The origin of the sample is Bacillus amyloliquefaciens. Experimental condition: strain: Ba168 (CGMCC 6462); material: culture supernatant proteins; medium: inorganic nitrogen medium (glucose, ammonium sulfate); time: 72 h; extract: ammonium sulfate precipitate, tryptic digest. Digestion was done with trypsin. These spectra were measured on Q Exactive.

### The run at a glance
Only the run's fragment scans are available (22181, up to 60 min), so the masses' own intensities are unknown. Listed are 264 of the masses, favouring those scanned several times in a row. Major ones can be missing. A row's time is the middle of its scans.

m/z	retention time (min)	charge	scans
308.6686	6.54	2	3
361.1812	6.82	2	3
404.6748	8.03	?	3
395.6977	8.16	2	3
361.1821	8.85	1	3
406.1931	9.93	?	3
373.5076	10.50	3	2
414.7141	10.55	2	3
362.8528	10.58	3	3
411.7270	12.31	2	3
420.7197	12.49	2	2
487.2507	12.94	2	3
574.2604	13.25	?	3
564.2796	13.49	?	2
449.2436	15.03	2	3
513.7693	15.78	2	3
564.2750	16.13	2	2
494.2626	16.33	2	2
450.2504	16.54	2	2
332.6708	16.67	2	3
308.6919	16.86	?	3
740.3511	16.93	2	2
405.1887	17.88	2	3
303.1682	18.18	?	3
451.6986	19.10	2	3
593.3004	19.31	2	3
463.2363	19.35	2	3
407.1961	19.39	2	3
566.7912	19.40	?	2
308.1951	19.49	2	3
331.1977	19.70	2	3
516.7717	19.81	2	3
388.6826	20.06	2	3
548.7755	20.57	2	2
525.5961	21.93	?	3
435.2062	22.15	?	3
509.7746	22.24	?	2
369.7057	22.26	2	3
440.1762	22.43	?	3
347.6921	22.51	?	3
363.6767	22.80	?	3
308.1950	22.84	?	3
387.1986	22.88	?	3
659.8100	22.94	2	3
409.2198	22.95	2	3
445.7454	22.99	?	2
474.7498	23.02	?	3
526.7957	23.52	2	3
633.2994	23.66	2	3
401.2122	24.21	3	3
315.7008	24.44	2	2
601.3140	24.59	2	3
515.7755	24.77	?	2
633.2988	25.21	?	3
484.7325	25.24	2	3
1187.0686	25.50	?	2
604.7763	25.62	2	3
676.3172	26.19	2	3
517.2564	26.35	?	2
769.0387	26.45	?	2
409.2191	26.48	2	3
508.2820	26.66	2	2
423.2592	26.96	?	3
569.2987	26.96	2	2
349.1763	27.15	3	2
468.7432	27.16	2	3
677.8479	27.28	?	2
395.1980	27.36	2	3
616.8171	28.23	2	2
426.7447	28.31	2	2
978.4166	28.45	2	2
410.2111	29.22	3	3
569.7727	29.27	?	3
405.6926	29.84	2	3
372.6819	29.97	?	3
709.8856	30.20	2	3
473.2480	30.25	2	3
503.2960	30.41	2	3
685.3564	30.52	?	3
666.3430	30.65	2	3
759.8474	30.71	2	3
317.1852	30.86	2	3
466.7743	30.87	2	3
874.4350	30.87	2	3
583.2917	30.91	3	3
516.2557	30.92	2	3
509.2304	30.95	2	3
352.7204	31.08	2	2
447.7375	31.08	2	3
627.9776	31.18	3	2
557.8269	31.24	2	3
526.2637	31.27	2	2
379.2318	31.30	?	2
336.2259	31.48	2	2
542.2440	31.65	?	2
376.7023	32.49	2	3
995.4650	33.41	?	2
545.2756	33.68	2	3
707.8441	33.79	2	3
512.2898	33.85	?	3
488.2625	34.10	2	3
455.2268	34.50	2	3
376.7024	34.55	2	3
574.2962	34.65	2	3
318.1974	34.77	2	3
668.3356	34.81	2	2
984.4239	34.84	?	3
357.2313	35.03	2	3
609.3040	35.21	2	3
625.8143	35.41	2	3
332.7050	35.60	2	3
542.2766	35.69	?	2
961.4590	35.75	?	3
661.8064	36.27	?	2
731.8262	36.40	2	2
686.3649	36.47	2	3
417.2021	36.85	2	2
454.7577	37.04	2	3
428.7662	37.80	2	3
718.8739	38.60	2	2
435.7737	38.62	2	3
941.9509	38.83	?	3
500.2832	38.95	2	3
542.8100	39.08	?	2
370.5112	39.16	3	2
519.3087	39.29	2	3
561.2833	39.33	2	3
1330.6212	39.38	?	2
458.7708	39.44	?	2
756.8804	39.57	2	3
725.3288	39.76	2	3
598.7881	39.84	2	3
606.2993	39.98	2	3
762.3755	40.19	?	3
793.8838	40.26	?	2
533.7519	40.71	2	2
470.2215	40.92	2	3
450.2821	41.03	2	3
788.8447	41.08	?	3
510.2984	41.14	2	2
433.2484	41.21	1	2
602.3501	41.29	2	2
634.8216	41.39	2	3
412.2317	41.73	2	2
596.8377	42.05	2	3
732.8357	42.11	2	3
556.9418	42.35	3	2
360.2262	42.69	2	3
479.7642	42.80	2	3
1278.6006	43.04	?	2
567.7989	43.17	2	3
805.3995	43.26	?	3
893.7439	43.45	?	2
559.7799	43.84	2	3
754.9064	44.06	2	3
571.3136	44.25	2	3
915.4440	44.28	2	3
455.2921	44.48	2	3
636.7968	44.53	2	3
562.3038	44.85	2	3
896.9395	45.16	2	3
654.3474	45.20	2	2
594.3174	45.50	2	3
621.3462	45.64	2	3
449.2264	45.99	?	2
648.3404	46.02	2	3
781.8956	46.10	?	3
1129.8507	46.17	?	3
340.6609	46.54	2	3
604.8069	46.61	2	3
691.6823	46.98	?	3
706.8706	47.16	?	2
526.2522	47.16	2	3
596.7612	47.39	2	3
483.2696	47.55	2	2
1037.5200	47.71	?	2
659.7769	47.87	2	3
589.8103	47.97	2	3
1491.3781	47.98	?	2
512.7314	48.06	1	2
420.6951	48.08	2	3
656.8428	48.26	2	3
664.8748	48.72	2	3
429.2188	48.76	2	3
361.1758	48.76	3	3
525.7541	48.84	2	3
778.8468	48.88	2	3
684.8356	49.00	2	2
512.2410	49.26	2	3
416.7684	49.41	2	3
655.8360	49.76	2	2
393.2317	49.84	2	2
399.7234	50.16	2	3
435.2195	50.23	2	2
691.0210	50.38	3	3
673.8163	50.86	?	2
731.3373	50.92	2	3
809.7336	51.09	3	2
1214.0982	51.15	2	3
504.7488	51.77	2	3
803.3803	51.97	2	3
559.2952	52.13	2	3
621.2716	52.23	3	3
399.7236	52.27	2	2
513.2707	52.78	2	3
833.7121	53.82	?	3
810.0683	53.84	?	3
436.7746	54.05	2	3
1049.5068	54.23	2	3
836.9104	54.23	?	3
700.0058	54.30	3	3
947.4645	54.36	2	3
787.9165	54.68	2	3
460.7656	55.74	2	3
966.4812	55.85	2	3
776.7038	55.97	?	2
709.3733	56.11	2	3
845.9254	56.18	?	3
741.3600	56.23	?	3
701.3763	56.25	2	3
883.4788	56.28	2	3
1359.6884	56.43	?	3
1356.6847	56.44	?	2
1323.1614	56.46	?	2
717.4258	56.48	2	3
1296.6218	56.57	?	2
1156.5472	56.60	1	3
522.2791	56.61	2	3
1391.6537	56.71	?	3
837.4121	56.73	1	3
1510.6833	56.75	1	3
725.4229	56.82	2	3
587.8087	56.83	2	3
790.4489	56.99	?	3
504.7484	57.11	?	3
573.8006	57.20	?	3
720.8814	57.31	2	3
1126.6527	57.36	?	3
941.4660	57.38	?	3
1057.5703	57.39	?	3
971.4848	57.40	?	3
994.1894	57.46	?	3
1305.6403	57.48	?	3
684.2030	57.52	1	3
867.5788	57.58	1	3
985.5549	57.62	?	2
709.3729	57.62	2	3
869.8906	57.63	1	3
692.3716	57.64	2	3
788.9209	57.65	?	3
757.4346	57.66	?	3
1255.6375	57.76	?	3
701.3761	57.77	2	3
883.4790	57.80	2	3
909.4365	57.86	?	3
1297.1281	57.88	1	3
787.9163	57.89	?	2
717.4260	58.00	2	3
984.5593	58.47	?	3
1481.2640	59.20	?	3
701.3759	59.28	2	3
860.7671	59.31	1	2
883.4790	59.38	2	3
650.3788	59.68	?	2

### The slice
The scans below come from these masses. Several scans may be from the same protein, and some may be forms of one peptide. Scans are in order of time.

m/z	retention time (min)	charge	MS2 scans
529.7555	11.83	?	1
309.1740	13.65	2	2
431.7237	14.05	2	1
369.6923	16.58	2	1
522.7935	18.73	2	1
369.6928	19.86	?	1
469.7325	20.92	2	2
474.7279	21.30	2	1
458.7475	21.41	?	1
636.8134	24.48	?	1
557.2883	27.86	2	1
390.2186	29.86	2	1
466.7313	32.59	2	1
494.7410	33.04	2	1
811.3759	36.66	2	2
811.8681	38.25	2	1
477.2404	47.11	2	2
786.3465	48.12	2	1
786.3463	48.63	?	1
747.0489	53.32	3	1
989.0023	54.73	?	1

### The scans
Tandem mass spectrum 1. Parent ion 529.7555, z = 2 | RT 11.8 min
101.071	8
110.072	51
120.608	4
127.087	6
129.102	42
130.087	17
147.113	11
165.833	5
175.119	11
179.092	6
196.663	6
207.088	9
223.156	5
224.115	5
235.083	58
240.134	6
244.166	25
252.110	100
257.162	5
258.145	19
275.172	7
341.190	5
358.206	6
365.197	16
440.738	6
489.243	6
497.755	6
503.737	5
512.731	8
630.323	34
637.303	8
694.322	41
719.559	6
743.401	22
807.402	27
Putative peptide: NHISNAM[+15.9949]QK
Certainty: secure
Fragment assignments:
b(2)	252.110
b(2)-NH3	235.083
immonium H	110.072
y(1)-H2O	129.102
y(6)	694.322
y(6)-CH4SO	630.323
y(7)	807.402
y(7)-CH4SO	743.401
y(2)-NH3	258.145
y(1)-NH3	130.087
b(3)	365.197
y(1)	147.113
immonium Q	101.071
b(6)	637.303
y(2)	275.172
y(3)-CH4SO	358.206
parent-CH4SO++	497.755
y(2)-H2O	257.162
a(2)	224.115

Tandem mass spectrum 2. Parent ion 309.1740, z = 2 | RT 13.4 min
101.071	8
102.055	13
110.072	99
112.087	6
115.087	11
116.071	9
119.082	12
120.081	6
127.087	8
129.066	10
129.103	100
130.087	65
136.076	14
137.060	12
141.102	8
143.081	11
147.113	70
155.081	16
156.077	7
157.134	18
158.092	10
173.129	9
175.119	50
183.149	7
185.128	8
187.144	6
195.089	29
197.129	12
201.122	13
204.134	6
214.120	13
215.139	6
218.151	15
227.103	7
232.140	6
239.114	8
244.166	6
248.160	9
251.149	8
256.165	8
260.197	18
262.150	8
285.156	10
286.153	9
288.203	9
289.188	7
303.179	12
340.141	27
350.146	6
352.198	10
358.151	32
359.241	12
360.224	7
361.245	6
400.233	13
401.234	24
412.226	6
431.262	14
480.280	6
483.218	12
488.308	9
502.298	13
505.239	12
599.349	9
Putative peptide: not identified

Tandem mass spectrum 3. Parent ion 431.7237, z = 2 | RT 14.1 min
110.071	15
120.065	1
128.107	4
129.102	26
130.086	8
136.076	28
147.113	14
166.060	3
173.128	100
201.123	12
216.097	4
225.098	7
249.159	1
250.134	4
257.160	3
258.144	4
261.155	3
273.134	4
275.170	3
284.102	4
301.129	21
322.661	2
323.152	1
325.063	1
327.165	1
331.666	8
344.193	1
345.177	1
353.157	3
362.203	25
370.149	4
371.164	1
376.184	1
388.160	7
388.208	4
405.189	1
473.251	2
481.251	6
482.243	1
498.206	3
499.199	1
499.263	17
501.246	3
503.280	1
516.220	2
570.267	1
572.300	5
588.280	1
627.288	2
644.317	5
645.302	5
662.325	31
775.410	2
Putative peptide: SLYHSQK
Certainty: secure
Fragment assignments:
a(2)	173.128
y(5)	662.325
immonium Y	136.076
y(1)-H2O	129.102
y(3)	362.203
int(YH)	301.129
y(4)	499.263
immonium H	110.071
y(1)	147.113
b(2)	201.123
y(5)++	331.666
y(1)-NH3	130.086
int(HS)	225.098
int(YHS)	388.160
y(4)-H2O	481.251
y(5)-H2O	644.317
y(5)-NH3	645.302
int(YHS-H2O)	370.149
y(2)-NH3	258.144
int(SQ)	216.097
int(YH-CO)	273.134
y(6)++	388.208
y(4)++	250.134
y(2)	275.170
int(HSQ)	353.157
b(4)	501.246
y(2)-H2O	257.160
y(5)-H2O++	322.661
int(YHSQ)	516.220
y(6)	775.410
a(4)	473.251
y(3)-NH3	345.177
y(3)-H2O	344.193
b(5)	588.280
b(5)-H2O	570.267
y(5)-NH3++	323.152

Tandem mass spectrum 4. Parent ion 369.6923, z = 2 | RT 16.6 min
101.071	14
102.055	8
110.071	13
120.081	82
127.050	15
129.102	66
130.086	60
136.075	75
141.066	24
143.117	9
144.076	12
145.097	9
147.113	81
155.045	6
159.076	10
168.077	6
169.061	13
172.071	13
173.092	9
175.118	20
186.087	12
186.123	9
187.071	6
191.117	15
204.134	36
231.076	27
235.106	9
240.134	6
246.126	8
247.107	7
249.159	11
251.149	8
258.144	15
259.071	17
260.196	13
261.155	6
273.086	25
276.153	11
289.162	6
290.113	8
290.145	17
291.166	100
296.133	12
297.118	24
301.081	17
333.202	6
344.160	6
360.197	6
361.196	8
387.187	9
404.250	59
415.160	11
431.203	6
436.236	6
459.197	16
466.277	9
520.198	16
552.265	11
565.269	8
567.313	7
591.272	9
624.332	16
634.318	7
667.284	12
Putative peptide: NGYISGK
Certainty: secure
Fragment assignments:
y(3)	291.166
y(1)	147.113
immonium Y	136.075
y(1)-H2O	129.102
y(1)-NH3	130.086
y(4)	404.250
y(2)	204.134
y(6)	624.332
int(ISG)	258.144
b(2)	172.071
a(2)	144.076
y(2)-H2O	186.123
y(5)	567.313
int(ISG-H2O)	240.134
b(2)-NH3	155.045

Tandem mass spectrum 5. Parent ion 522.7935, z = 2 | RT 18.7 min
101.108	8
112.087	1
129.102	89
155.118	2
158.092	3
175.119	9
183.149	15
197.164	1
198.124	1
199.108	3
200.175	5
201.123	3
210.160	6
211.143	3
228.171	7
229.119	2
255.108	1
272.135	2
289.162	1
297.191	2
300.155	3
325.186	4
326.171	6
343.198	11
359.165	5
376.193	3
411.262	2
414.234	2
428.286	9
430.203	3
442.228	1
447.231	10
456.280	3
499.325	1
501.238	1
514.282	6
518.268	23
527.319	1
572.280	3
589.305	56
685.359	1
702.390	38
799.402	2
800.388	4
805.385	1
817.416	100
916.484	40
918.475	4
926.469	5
Putative peptide: KVDIAAASNR
Certainty: secure
Fragment assignments:
y(8)	817.416
y(6)	589.305
y(9)	916.484
y(7)	702.390
y(5)	518.268
b(3)	343.198
y(4)	447.231
y(1)	175.119
a(4)	428.286
a(1)	101.108
b(2)	228.171
b(2)-H2O	210.160
b(3)-NH3	326.171
parent-NH3++	514.282
y(3)-NH3	359.165
a(2)	200.175
b(3)-H2O	325.186
y(8)-NH3	800.388
b(2)-NH3	211.143
y(3)	376.193
int(DI-CO)	201.123
y(6)-NH3	572.280
b(4)	456.280
y(1)-NH3	158.092
int(DIA)	300.155
y(4)-NH3	430.203
y(8)-H2O	799.402
int(DI)	229.119
y(2)-NH3	272.135
y(2)	289.162
a(5)	499.325
y(7)-NH3	685.359
y(5)-NH3	501.238
b(5)	527.319
immonium R-NH3	112.087

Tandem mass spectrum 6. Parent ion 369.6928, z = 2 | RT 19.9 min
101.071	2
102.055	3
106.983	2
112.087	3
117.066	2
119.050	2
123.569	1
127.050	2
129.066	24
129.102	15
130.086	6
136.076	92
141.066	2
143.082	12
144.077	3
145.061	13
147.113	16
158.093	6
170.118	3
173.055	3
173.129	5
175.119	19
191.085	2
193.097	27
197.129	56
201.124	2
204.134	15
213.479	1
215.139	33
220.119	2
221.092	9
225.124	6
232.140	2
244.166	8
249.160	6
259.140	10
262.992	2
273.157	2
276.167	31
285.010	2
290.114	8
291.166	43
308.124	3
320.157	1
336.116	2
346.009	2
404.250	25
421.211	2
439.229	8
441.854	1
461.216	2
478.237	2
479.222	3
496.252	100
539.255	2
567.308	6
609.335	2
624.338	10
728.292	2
The same precursor as scan 4, but 3 min later. Recurring here: that scan's y(1), y(2), y(3), y(4), y(5) and y(6).
Putative peptide: NGYISGK
Certainty: secure
Fragment assignments:
immonium Y	136.076
y(3)	291.166
y(4)	404.250
y(1)	147.113
y(2)	204.134
y(1)-H2O	129.102
y(6)	624.338
y(1)-NH3	130.086
y(5)	567.308
a(2)	144.077
y(3)-H2O	273.157
int(GYIS)	421.211

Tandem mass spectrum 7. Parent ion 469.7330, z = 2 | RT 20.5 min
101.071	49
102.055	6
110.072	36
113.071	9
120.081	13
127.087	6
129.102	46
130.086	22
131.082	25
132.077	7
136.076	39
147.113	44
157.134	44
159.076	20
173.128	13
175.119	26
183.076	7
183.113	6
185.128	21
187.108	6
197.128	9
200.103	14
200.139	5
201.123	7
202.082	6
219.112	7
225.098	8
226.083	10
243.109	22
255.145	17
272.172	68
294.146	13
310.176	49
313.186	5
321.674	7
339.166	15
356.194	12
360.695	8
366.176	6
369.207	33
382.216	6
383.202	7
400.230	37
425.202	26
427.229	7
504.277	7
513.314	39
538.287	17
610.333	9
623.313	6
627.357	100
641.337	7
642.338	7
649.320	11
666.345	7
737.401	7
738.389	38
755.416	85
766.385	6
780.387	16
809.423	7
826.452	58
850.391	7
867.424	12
Putative peptide: ASNQLDYK
Certainty: secure
Fragment assignments:
y(2)	310.176
immonium Q	101.071
y(1)-H2O	129.102
y(1)	147.113
immonium Y	136.076
y(3)	425.202
a(2)	131.082
y(1)-NH3	130.086
b(2)	159.076
y(4)	538.287
y(6)	780.387
int(NQL)	356.194
y(7)	867.424
y(5)-NH3	649.320
y(5)	666.345
y(7)-NH3	850.391

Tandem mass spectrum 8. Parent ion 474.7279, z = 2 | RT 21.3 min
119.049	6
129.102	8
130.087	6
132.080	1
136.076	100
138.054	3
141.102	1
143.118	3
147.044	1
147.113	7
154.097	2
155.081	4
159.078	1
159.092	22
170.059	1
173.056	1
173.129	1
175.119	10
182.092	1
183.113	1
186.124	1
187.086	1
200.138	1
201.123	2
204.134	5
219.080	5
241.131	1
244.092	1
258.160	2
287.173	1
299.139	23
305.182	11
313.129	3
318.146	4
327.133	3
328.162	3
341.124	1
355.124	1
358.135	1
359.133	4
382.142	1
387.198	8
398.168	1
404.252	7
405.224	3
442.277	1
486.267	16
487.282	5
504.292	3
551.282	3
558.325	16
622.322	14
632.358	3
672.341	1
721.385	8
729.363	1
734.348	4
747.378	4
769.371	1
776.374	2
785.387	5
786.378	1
Putative peptide: YYAM[+15.9949]VTGK
Certainty: secure
Fragment assignments:
immonium Y	136.076
a(2)	299.139
y(6)-CH4SO	558.325
y(6)	622.322
y(3)	305.182
y(1)-H2O	129.102
y(7)-CH4SO	721.385
y(4)	404.252
y(1)	147.113
y(1)-NH3	130.087
y(7)	785.387
y(2)	204.134
int(AM[+15.9949])	219.080
int(AM[+15.9949]V)	318.146
y(5)	551.282
b(2)	327.133
int(VT)	201.123
int(VT-CO)	173.129
int(YAM[+15.9949])	382.142
int(VT-H2O)	183.113
y(2)-H2O	186.124
y(3)-H2O	287.173
b(3)	398.168

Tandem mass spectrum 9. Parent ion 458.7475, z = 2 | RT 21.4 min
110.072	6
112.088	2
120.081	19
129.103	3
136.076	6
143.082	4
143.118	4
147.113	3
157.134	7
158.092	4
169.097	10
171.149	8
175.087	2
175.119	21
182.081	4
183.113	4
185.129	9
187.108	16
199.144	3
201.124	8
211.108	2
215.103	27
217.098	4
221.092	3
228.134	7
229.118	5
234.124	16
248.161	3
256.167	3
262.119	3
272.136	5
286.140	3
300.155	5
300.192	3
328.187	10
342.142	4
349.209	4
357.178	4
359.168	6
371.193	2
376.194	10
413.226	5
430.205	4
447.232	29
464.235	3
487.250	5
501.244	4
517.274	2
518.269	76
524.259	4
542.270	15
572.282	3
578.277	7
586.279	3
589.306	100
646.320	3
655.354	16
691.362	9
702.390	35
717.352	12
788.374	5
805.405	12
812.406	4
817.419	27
Compared with scan 5, the neutral mass is about 128.09 Da lighter. The peaks in common include that scan's y(1), y(3), y(4), y(5), y(6), y(7) and y(8). Moved by the same mass: scan 5's b(3) to 215.103 (b(2) here), b(4) to 328.187 (b(3) here).
Putative peptide: VDIAAASNR
Certainty: secure
Fragment assignments:
y(6)	589.306
y(5)	518.269
y(7)	702.390
y(4)	447.232
b(2)	215.103
y(8)	817.419
y(1)	175.119
a(2)	187.108
y(3)	376.194
b(3)	328.187
int(IA)	185.129
int(DI-CO)	201.124
int(IA-CO)	157.134
y(3)-NH3	359.168
int(DI)	229.118
y(2)-NH3	272.136
int(DIA)	300.155
y(4)-NH3	430.205
int(AA)	143.082
y(5)-NH3	501.244
y(1)-NH3	158.092
y(6)-NH3	572.282
int(IAA)	256.167
a(3)	300.192
immonium R-NH3	112.088
int(DIAA)	371.193

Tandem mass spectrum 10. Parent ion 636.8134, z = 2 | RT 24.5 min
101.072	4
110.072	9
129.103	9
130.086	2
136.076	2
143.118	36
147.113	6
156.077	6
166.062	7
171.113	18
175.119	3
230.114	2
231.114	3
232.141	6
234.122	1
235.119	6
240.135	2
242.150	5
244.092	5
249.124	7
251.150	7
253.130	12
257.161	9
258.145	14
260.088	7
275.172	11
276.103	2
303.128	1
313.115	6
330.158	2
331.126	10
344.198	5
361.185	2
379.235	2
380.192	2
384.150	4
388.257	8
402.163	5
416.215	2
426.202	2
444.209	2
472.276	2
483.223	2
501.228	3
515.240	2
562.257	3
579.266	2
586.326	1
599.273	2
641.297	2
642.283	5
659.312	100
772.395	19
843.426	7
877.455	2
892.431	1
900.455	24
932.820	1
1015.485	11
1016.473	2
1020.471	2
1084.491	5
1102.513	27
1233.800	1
Putative peptide: NSIEAVPSENGR
Certainty: uncertain
Other candidates: NSEIAVPSENGR (outside chance)
The order of two neighbouring residues is in doubt.
Fragment assignments, assuming the first:
y(6)	659.312
int(SEN)	331.126
y(2)	232.141
int(SEN-H2O)	313.115
y(6)-NH3	642.283
y(5)	562.257
y(1)	175.119
b(4)-H2O	426.202
y(6)++	330.158
b(5)	515.240
y(6)-H2O	641.297
b(4)	444.209
a(4)	416.215

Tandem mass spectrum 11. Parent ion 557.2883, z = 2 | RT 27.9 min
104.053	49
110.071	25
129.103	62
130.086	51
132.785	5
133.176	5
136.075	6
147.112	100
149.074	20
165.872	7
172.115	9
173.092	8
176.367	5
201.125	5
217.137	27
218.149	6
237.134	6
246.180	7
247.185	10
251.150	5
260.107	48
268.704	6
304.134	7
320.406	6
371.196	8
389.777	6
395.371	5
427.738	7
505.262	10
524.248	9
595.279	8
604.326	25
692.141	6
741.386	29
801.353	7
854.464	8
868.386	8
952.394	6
Putative peptide: MQIHVTDAAK
Certainty: secure
Fragment assignments:
y(1)	147.112
y(1)-H2O	129.103
y(1)-NH3	130.086
immonium M	104.053
b(2)	260.107
y(7)	741.386
y(6)	604.326
immonium H	110.071
y(5)	505.262
y(7)++	371.196
y(8)	854.464
y(8)++	427.738
y(2)	218.149
int(HV)	237.134
int(IH)	251.150
y(2)-NH3	201.125

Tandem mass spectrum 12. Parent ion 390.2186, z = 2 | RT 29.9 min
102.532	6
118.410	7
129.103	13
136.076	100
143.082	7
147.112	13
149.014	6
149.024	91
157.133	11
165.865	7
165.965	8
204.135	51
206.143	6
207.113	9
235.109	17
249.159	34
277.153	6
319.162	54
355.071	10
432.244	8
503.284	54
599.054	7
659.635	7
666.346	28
Putative peptide: IYAIDGK
Certainty: secure
Fragment assignments:
immonium Y	136.076
y(3)	319.162
y(5)	503.284
y(2)	204.135
a(2)	249.159
y(6)	666.346
int(YA)	235.109
y(1)	147.112
y(1)-H2O	129.103
int(YA-CO)	207.113
y(4)	432.244
b(2)	277.153

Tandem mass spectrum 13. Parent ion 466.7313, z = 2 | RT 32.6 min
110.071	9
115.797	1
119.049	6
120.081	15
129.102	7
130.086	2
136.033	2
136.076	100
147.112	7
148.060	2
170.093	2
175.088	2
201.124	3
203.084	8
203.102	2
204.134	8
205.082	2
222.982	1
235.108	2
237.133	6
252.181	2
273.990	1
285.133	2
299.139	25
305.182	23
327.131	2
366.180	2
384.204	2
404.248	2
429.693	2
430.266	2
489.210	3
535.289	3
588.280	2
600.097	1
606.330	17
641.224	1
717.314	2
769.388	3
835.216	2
Against scan 8, the neutral mass is about 15.99 Da lighter. Shared peaks include that scan's b(2), y(1), y(2), y(3) and y(4). Moved by the same mass: scan 8's y(5) to 535.289, y(6) to 606.330, y(7) to 769.388.
Putative peptide: YYAMVTGK
Certainty: secure
Fragment assignments:
immonium Y	136.076
a(2)	299.139
y(3)	305.182
y(6)	606.330
y(2)	204.134
int(AM)	203.084
y(1)	147.112
y(1)-H2O	129.102
y(7)	769.388
int(VT)	201.124
y(5)	535.289
b(2)	327.131
y(4)	404.248
int(YA)	235.108
int(AM-CO)	175.088
y(1)-NH3	130.086

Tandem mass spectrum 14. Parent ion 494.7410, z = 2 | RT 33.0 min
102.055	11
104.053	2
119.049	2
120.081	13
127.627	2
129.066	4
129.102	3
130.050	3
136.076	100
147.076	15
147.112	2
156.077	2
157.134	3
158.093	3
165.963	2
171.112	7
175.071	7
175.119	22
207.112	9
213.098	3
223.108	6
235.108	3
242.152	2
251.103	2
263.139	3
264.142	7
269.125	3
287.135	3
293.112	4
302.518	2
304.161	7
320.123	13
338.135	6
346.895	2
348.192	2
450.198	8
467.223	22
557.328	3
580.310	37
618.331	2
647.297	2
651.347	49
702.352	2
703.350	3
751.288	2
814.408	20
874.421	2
Putative peptide: SSYAIYER
Certainty: secure
Fragment assignments:
immonium Y	136.076
y(5)	651.347
y(4)	580.310
y(3)	467.223
y(1)	175.119
y(6)	814.408
a(2)	147.076
b(3)-H2O	320.123
immonium E	102.055
int(YA-CO)	207.112
y(3)-NH3	450.198
y(2)	304.161
b(2)	175.071
b(3)	338.135
int(SY-CO)	223.108
int(YE)	293.112
y(2)-NH3	287.135
y(1)-NH3	158.093
int(YA)	235.108
int(YAI)	348.192
int(SY)	251.103

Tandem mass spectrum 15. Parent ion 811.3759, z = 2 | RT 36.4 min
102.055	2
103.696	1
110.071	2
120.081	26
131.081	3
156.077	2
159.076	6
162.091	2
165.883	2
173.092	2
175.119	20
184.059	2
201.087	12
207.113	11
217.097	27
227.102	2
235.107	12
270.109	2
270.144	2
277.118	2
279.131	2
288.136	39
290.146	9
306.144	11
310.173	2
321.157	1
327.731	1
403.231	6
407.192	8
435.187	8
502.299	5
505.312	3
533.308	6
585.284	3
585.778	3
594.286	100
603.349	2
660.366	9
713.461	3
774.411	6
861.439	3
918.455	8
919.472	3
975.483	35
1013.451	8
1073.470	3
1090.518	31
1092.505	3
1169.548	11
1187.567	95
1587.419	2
Putative peptide: FSAEPDGGSNGTVIDR
Certainty: secure
Fragment assignments:
y(12)++	594.286
y(12)	1187.567
b(3)-H2O	288.136
y(10)	975.483
y(11)	1090.518
b(2)-H2O	217.097
immonium F	120.081
y(1)	175.119
int(AE)	201.087
b(2)	235.107
y(12)-H2O	1169.548
b(3)	306.144
a(2)	207.113
y(2)	290.146
y(6)	660.366
y(9)	918.455
a(4)	407.192
b(4)	435.187
int(SA)	159.076
y(3)	403.231
y(7)	774.411
y(4)	502.299
y(12)-H2O++	585.284
y(8)	861.439
int(SA-CO)	131.081
y(12)-NH3++	585.778
int(AE-CO)	173.092
immonium E	102.055
int(PDG)	270.109
y(5)	603.349
int(EP)	227.102

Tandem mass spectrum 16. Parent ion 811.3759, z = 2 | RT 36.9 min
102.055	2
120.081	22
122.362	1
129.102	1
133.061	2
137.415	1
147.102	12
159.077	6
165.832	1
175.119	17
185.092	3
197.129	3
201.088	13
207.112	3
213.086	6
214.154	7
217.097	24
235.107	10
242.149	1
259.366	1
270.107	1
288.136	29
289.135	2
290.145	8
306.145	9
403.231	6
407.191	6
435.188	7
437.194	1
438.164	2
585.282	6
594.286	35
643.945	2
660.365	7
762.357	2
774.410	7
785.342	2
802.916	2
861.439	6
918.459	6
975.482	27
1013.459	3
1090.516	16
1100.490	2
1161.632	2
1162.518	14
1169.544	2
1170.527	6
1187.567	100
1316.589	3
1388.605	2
Same precursor as scan 15. Shared peaks include that scan's y(6), y(7), y(8), y(9), y(10), y(11), y(12) and y(12)++.
Putative peptide: FSAEPDGGSNGTVIDR
Certainty: secure
Fragment assignments:
y(12)	1187.567
y(12)++	594.286
b(3)-H2O	288.136
y(10)	975.482
b(2)-H2O	217.097
immonium F	120.081
y(1)	175.119
y(11)	1090.516
int(AE)	201.088
b(2)	235.107
b(3)	306.145
y(2)	290.145
y(6)	660.365
b(4)	435.188
y(7)	774.410
y(12)-H2O++	585.282
y(3)	403.231
a(4)	407.191
y(12)-NH3	1170.527
int(SA)	159.077
y(9)	918.459
y(8)	861.439
int(PD)	213.086
y(13)	1316.589
a(2)	207.112
int(PD-CO)	185.092
y(12)-H2O	1169.544
immonium E	102.055
int(PDG)	270.107

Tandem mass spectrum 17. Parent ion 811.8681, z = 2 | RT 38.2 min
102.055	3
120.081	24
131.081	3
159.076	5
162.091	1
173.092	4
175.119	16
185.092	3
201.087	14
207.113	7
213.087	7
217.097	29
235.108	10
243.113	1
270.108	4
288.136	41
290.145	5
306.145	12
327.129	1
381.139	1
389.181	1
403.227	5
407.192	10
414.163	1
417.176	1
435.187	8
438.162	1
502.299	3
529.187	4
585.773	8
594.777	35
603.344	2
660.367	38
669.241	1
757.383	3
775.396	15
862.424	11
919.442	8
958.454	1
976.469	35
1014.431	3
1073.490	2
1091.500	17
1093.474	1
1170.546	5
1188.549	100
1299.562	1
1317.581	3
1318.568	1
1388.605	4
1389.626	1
Against scan 15, this peptide measures about 0.98 Da heavier. Shared peaks include scan 15's b(3), b(4), y(1), y(2), y(3), y(4), y(5) and y(6). Shifted by that mass: scan 15's y(7) to 775.396, y(8) to 862.424, y(9) to 919.442, y(10) to 976.469, y(11) to 1091.500.
Putative peptide: FSAEPDGGSN[+0.9840]GTVIDR
Certainty: secure
Fragment assignments:
y(12)	1188.549
b(3)-H2O	288.136
y(6)	660.367
y(12)++	594.777
y(10)	976.469
b(2)-H2O	217.097
immonium F	120.081
y(11)	1091.500
y(1)	175.119
y(7)	775.396
int(AE)	201.087
b(3)	306.145
y(8)	862.424
b(2)	235.108
a(4)	407.192
b(4)	435.187
y(9)	919.442
y(12)-H2O++	585.773
int(PD)	213.087
a(2)	207.113
y(12)-H2O	1170.546
y(3)	403.227
y(2)	290.145
int(SA)	159.076
int(PDGGSN[+0.9840])	529.187
int(PDG)	270.108
int(AE-CO)	173.092
y(7)-H2O	757.383
int(SA-CO)	131.081
y(4)	502.299
int(PD-CO)	185.092
immonium E	102.055
y(13)	1317.581
y(11)-H2O	1073.490
y(5)	603.344
int(PDGG)	327.129
b(4)-H2O	417.176
y(10)-H2O	958.454
int(PDGGS)	414.163

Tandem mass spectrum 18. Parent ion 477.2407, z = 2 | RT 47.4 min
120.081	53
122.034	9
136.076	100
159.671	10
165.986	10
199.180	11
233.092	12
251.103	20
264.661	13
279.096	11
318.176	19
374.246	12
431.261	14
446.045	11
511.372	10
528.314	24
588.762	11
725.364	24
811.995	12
Putative peptide: YDFPLNGK
Certainty: secure
Fragment assignments:
immonium Y	136.076
immonium F	120.081
y(5)	528.314
a(2)	251.103
y(3)	318.176
y(4)	431.261
y(5)++	264.661
b(2)	279.096

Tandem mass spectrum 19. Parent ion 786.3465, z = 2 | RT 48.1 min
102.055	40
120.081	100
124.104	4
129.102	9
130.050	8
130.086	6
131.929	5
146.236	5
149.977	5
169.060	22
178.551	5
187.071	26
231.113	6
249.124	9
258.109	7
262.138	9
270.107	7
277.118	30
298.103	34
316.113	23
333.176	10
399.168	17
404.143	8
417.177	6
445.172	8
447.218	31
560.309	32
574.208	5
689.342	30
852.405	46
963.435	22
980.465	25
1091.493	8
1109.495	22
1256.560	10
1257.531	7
Putative peptide: EGEFEQYELNADK
Certainty: secure
Fragment assignments:
immonium F	120.081
y(7)	852.405
a(1)	102.055
b(3)-H2O	298.103
y(5)	560.309
y(4)	447.218
int(EF)	277.118
y(6)	689.342
b(2)	187.071
y(8)	980.465
b(3)	316.113
b(2)-H2O	169.060
y(8)-NH3	963.435
y(9)	1109.495
y(10)	1256.560
y(3)	333.176
y(1)-H2O	129.102
int(EF-CO)	249.124
y(2)	262.138
b(4)-H2O	445.172
y(9)-H2O	1091.493
int(EQ)	258.109
y(1)-NH3	130.086
b(5)-H2O	574.208

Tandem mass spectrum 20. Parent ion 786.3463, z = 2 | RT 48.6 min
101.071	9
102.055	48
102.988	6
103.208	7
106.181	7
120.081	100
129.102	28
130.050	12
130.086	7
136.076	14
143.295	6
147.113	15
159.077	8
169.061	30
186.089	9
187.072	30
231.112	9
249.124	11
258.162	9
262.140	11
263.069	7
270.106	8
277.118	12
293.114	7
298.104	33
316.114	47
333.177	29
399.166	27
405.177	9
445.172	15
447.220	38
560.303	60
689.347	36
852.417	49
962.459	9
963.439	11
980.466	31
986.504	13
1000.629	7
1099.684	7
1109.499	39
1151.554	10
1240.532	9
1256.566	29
The same precursor as scan 19. The peaks in common include scan 19's y(2), y(3), y(4), y(5), y(6), y(7), y(8) and y(9).
Putative peptide: EGEFEQYELNADK
Certainty: secure
Fragment assignments:
immonium F	120.081
y(5)	560.303
y(7)	852.417
a(1)	102.055
b(3)	316.114
y(9)	1109.499
y(4)	447.220
y(6)	689.347
b(3)-H2O	298.104
y(8)	980.466
b(2)-H2O	169.061
b(2)	187.072
y(3)	333.177
y(1)-H2O	129.102
y(1)	147.113
b(4)-H2O	445.172
immonium Y	136.076
int(EF)	277.118
y(8)-NH3	963.439
y(2)	262.140
int(EF-CO)	249.124
int(FEQ)	405.177
y(8)-H2O	962.459
immonium Q	101.071
int(NA)	186.089
a(2)	159.077
int(YE)	293.114
y(1)-NH3	130.086

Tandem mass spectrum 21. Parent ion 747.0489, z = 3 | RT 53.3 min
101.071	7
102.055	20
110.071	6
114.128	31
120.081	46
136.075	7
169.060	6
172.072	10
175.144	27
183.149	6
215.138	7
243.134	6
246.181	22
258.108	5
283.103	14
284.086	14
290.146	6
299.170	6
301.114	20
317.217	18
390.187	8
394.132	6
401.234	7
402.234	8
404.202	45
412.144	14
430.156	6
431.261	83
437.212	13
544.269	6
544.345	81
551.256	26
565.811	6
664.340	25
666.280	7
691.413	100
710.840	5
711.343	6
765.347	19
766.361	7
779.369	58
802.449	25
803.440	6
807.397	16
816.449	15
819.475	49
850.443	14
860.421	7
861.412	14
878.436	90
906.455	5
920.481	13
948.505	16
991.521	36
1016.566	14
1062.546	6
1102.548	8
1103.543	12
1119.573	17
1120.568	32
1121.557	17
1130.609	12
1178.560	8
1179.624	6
Putative peptide: unidentified

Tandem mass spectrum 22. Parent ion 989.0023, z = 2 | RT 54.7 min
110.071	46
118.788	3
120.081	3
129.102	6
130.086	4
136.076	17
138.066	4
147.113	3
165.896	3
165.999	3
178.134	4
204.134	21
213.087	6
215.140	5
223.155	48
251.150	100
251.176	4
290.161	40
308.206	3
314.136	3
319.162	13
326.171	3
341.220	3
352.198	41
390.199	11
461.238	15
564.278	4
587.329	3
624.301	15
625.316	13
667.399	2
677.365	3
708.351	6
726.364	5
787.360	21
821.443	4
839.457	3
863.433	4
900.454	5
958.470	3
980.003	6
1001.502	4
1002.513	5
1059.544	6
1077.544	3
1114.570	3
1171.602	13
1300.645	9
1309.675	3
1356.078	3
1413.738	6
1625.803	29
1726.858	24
Putative peptide: HLTPDIEGLTIYYAADGK
Certainty: secure
Fragment assignments:
b(2)	251.150
a(2)	223.155
immonium H	110.071
b(3)	352.198
y(15)	1625.803
y(16)	1726.858
y(2)	204.134
y(7)	787.360
immonium Y	136.076
y(5)	461.238
y(6)	624.301
y(11)	1171.602
y(3)	319.162
y(4)	390.199
y(12)	1300.645
y(1)-H2O	129.102
b(10)-H2O	1059.544
y(13)	1413.738
int(PD)	213.087
parent-H2O++	980.003
int(LT)	215.140
y(8)	900.454
b(8)	863.433
b(5)	564.278
y(9)	1001.502
y(1)-NH3	130.086
int(PDI)	326.171
int(TPD)	314.136
y(1)	147.113
b(10)	1077.544
y(10)	1114.570
b(6)	677.365

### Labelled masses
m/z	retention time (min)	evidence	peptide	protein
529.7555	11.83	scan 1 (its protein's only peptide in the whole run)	NHISNAM[+15.9949]QK	gerE (rests on one peptide)
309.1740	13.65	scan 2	unknown	-
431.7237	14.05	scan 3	SLYHSQK	phy
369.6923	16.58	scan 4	NGYISGK	phy
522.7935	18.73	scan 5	KVDIAAASNR	phy
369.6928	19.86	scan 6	NGYISGK	phy
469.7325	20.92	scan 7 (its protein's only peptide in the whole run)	ASNQLDYK	DUF2140 family protein (A0AAP3YAT8) (rests on one peptide)
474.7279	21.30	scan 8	YYAM[+15.9949]VTGK	phy
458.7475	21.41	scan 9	VDIAAASNR	phy
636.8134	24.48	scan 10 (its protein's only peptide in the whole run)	NSIEAVPSENGR (only a guess)	histidine kinase (A0AAP7N8C1), if the peptide is right (rests on one peptide)
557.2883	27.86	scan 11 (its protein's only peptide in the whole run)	MQIHVTDAAK	Core domain-containing protein (A0AAP7TAV4) (rests on one peptide)
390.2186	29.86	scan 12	IYAIDGK	phy
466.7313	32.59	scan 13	YYAMVTGK	phy
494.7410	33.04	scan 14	SSYAIYER	phy
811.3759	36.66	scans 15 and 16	FSAEPDGGSNGTVIDR	phy
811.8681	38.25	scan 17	FSAEPDGGSN[+0.9840]GTVIDR	phy
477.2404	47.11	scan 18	YDFPLNGK	phy
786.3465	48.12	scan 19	EGEFEQYELNADK	phy
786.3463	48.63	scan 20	EGEFEQYELNADK	phy
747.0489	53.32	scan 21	unknown	-
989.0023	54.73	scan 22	HLTPDIEGLTIYYAADGK	phy

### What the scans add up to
- Scans 3, 4, 5, 6, 8, 9, 12, 13, 14, 15, 16, 17, 18, 19, 20 and 22: 11 peptides of Phytase (phy, A0A0G4QKE4). These scans cover residues 105-122, 131-137, 162-168, 172-199, 234-249, 254-271 and 282-289 of its 383 residues.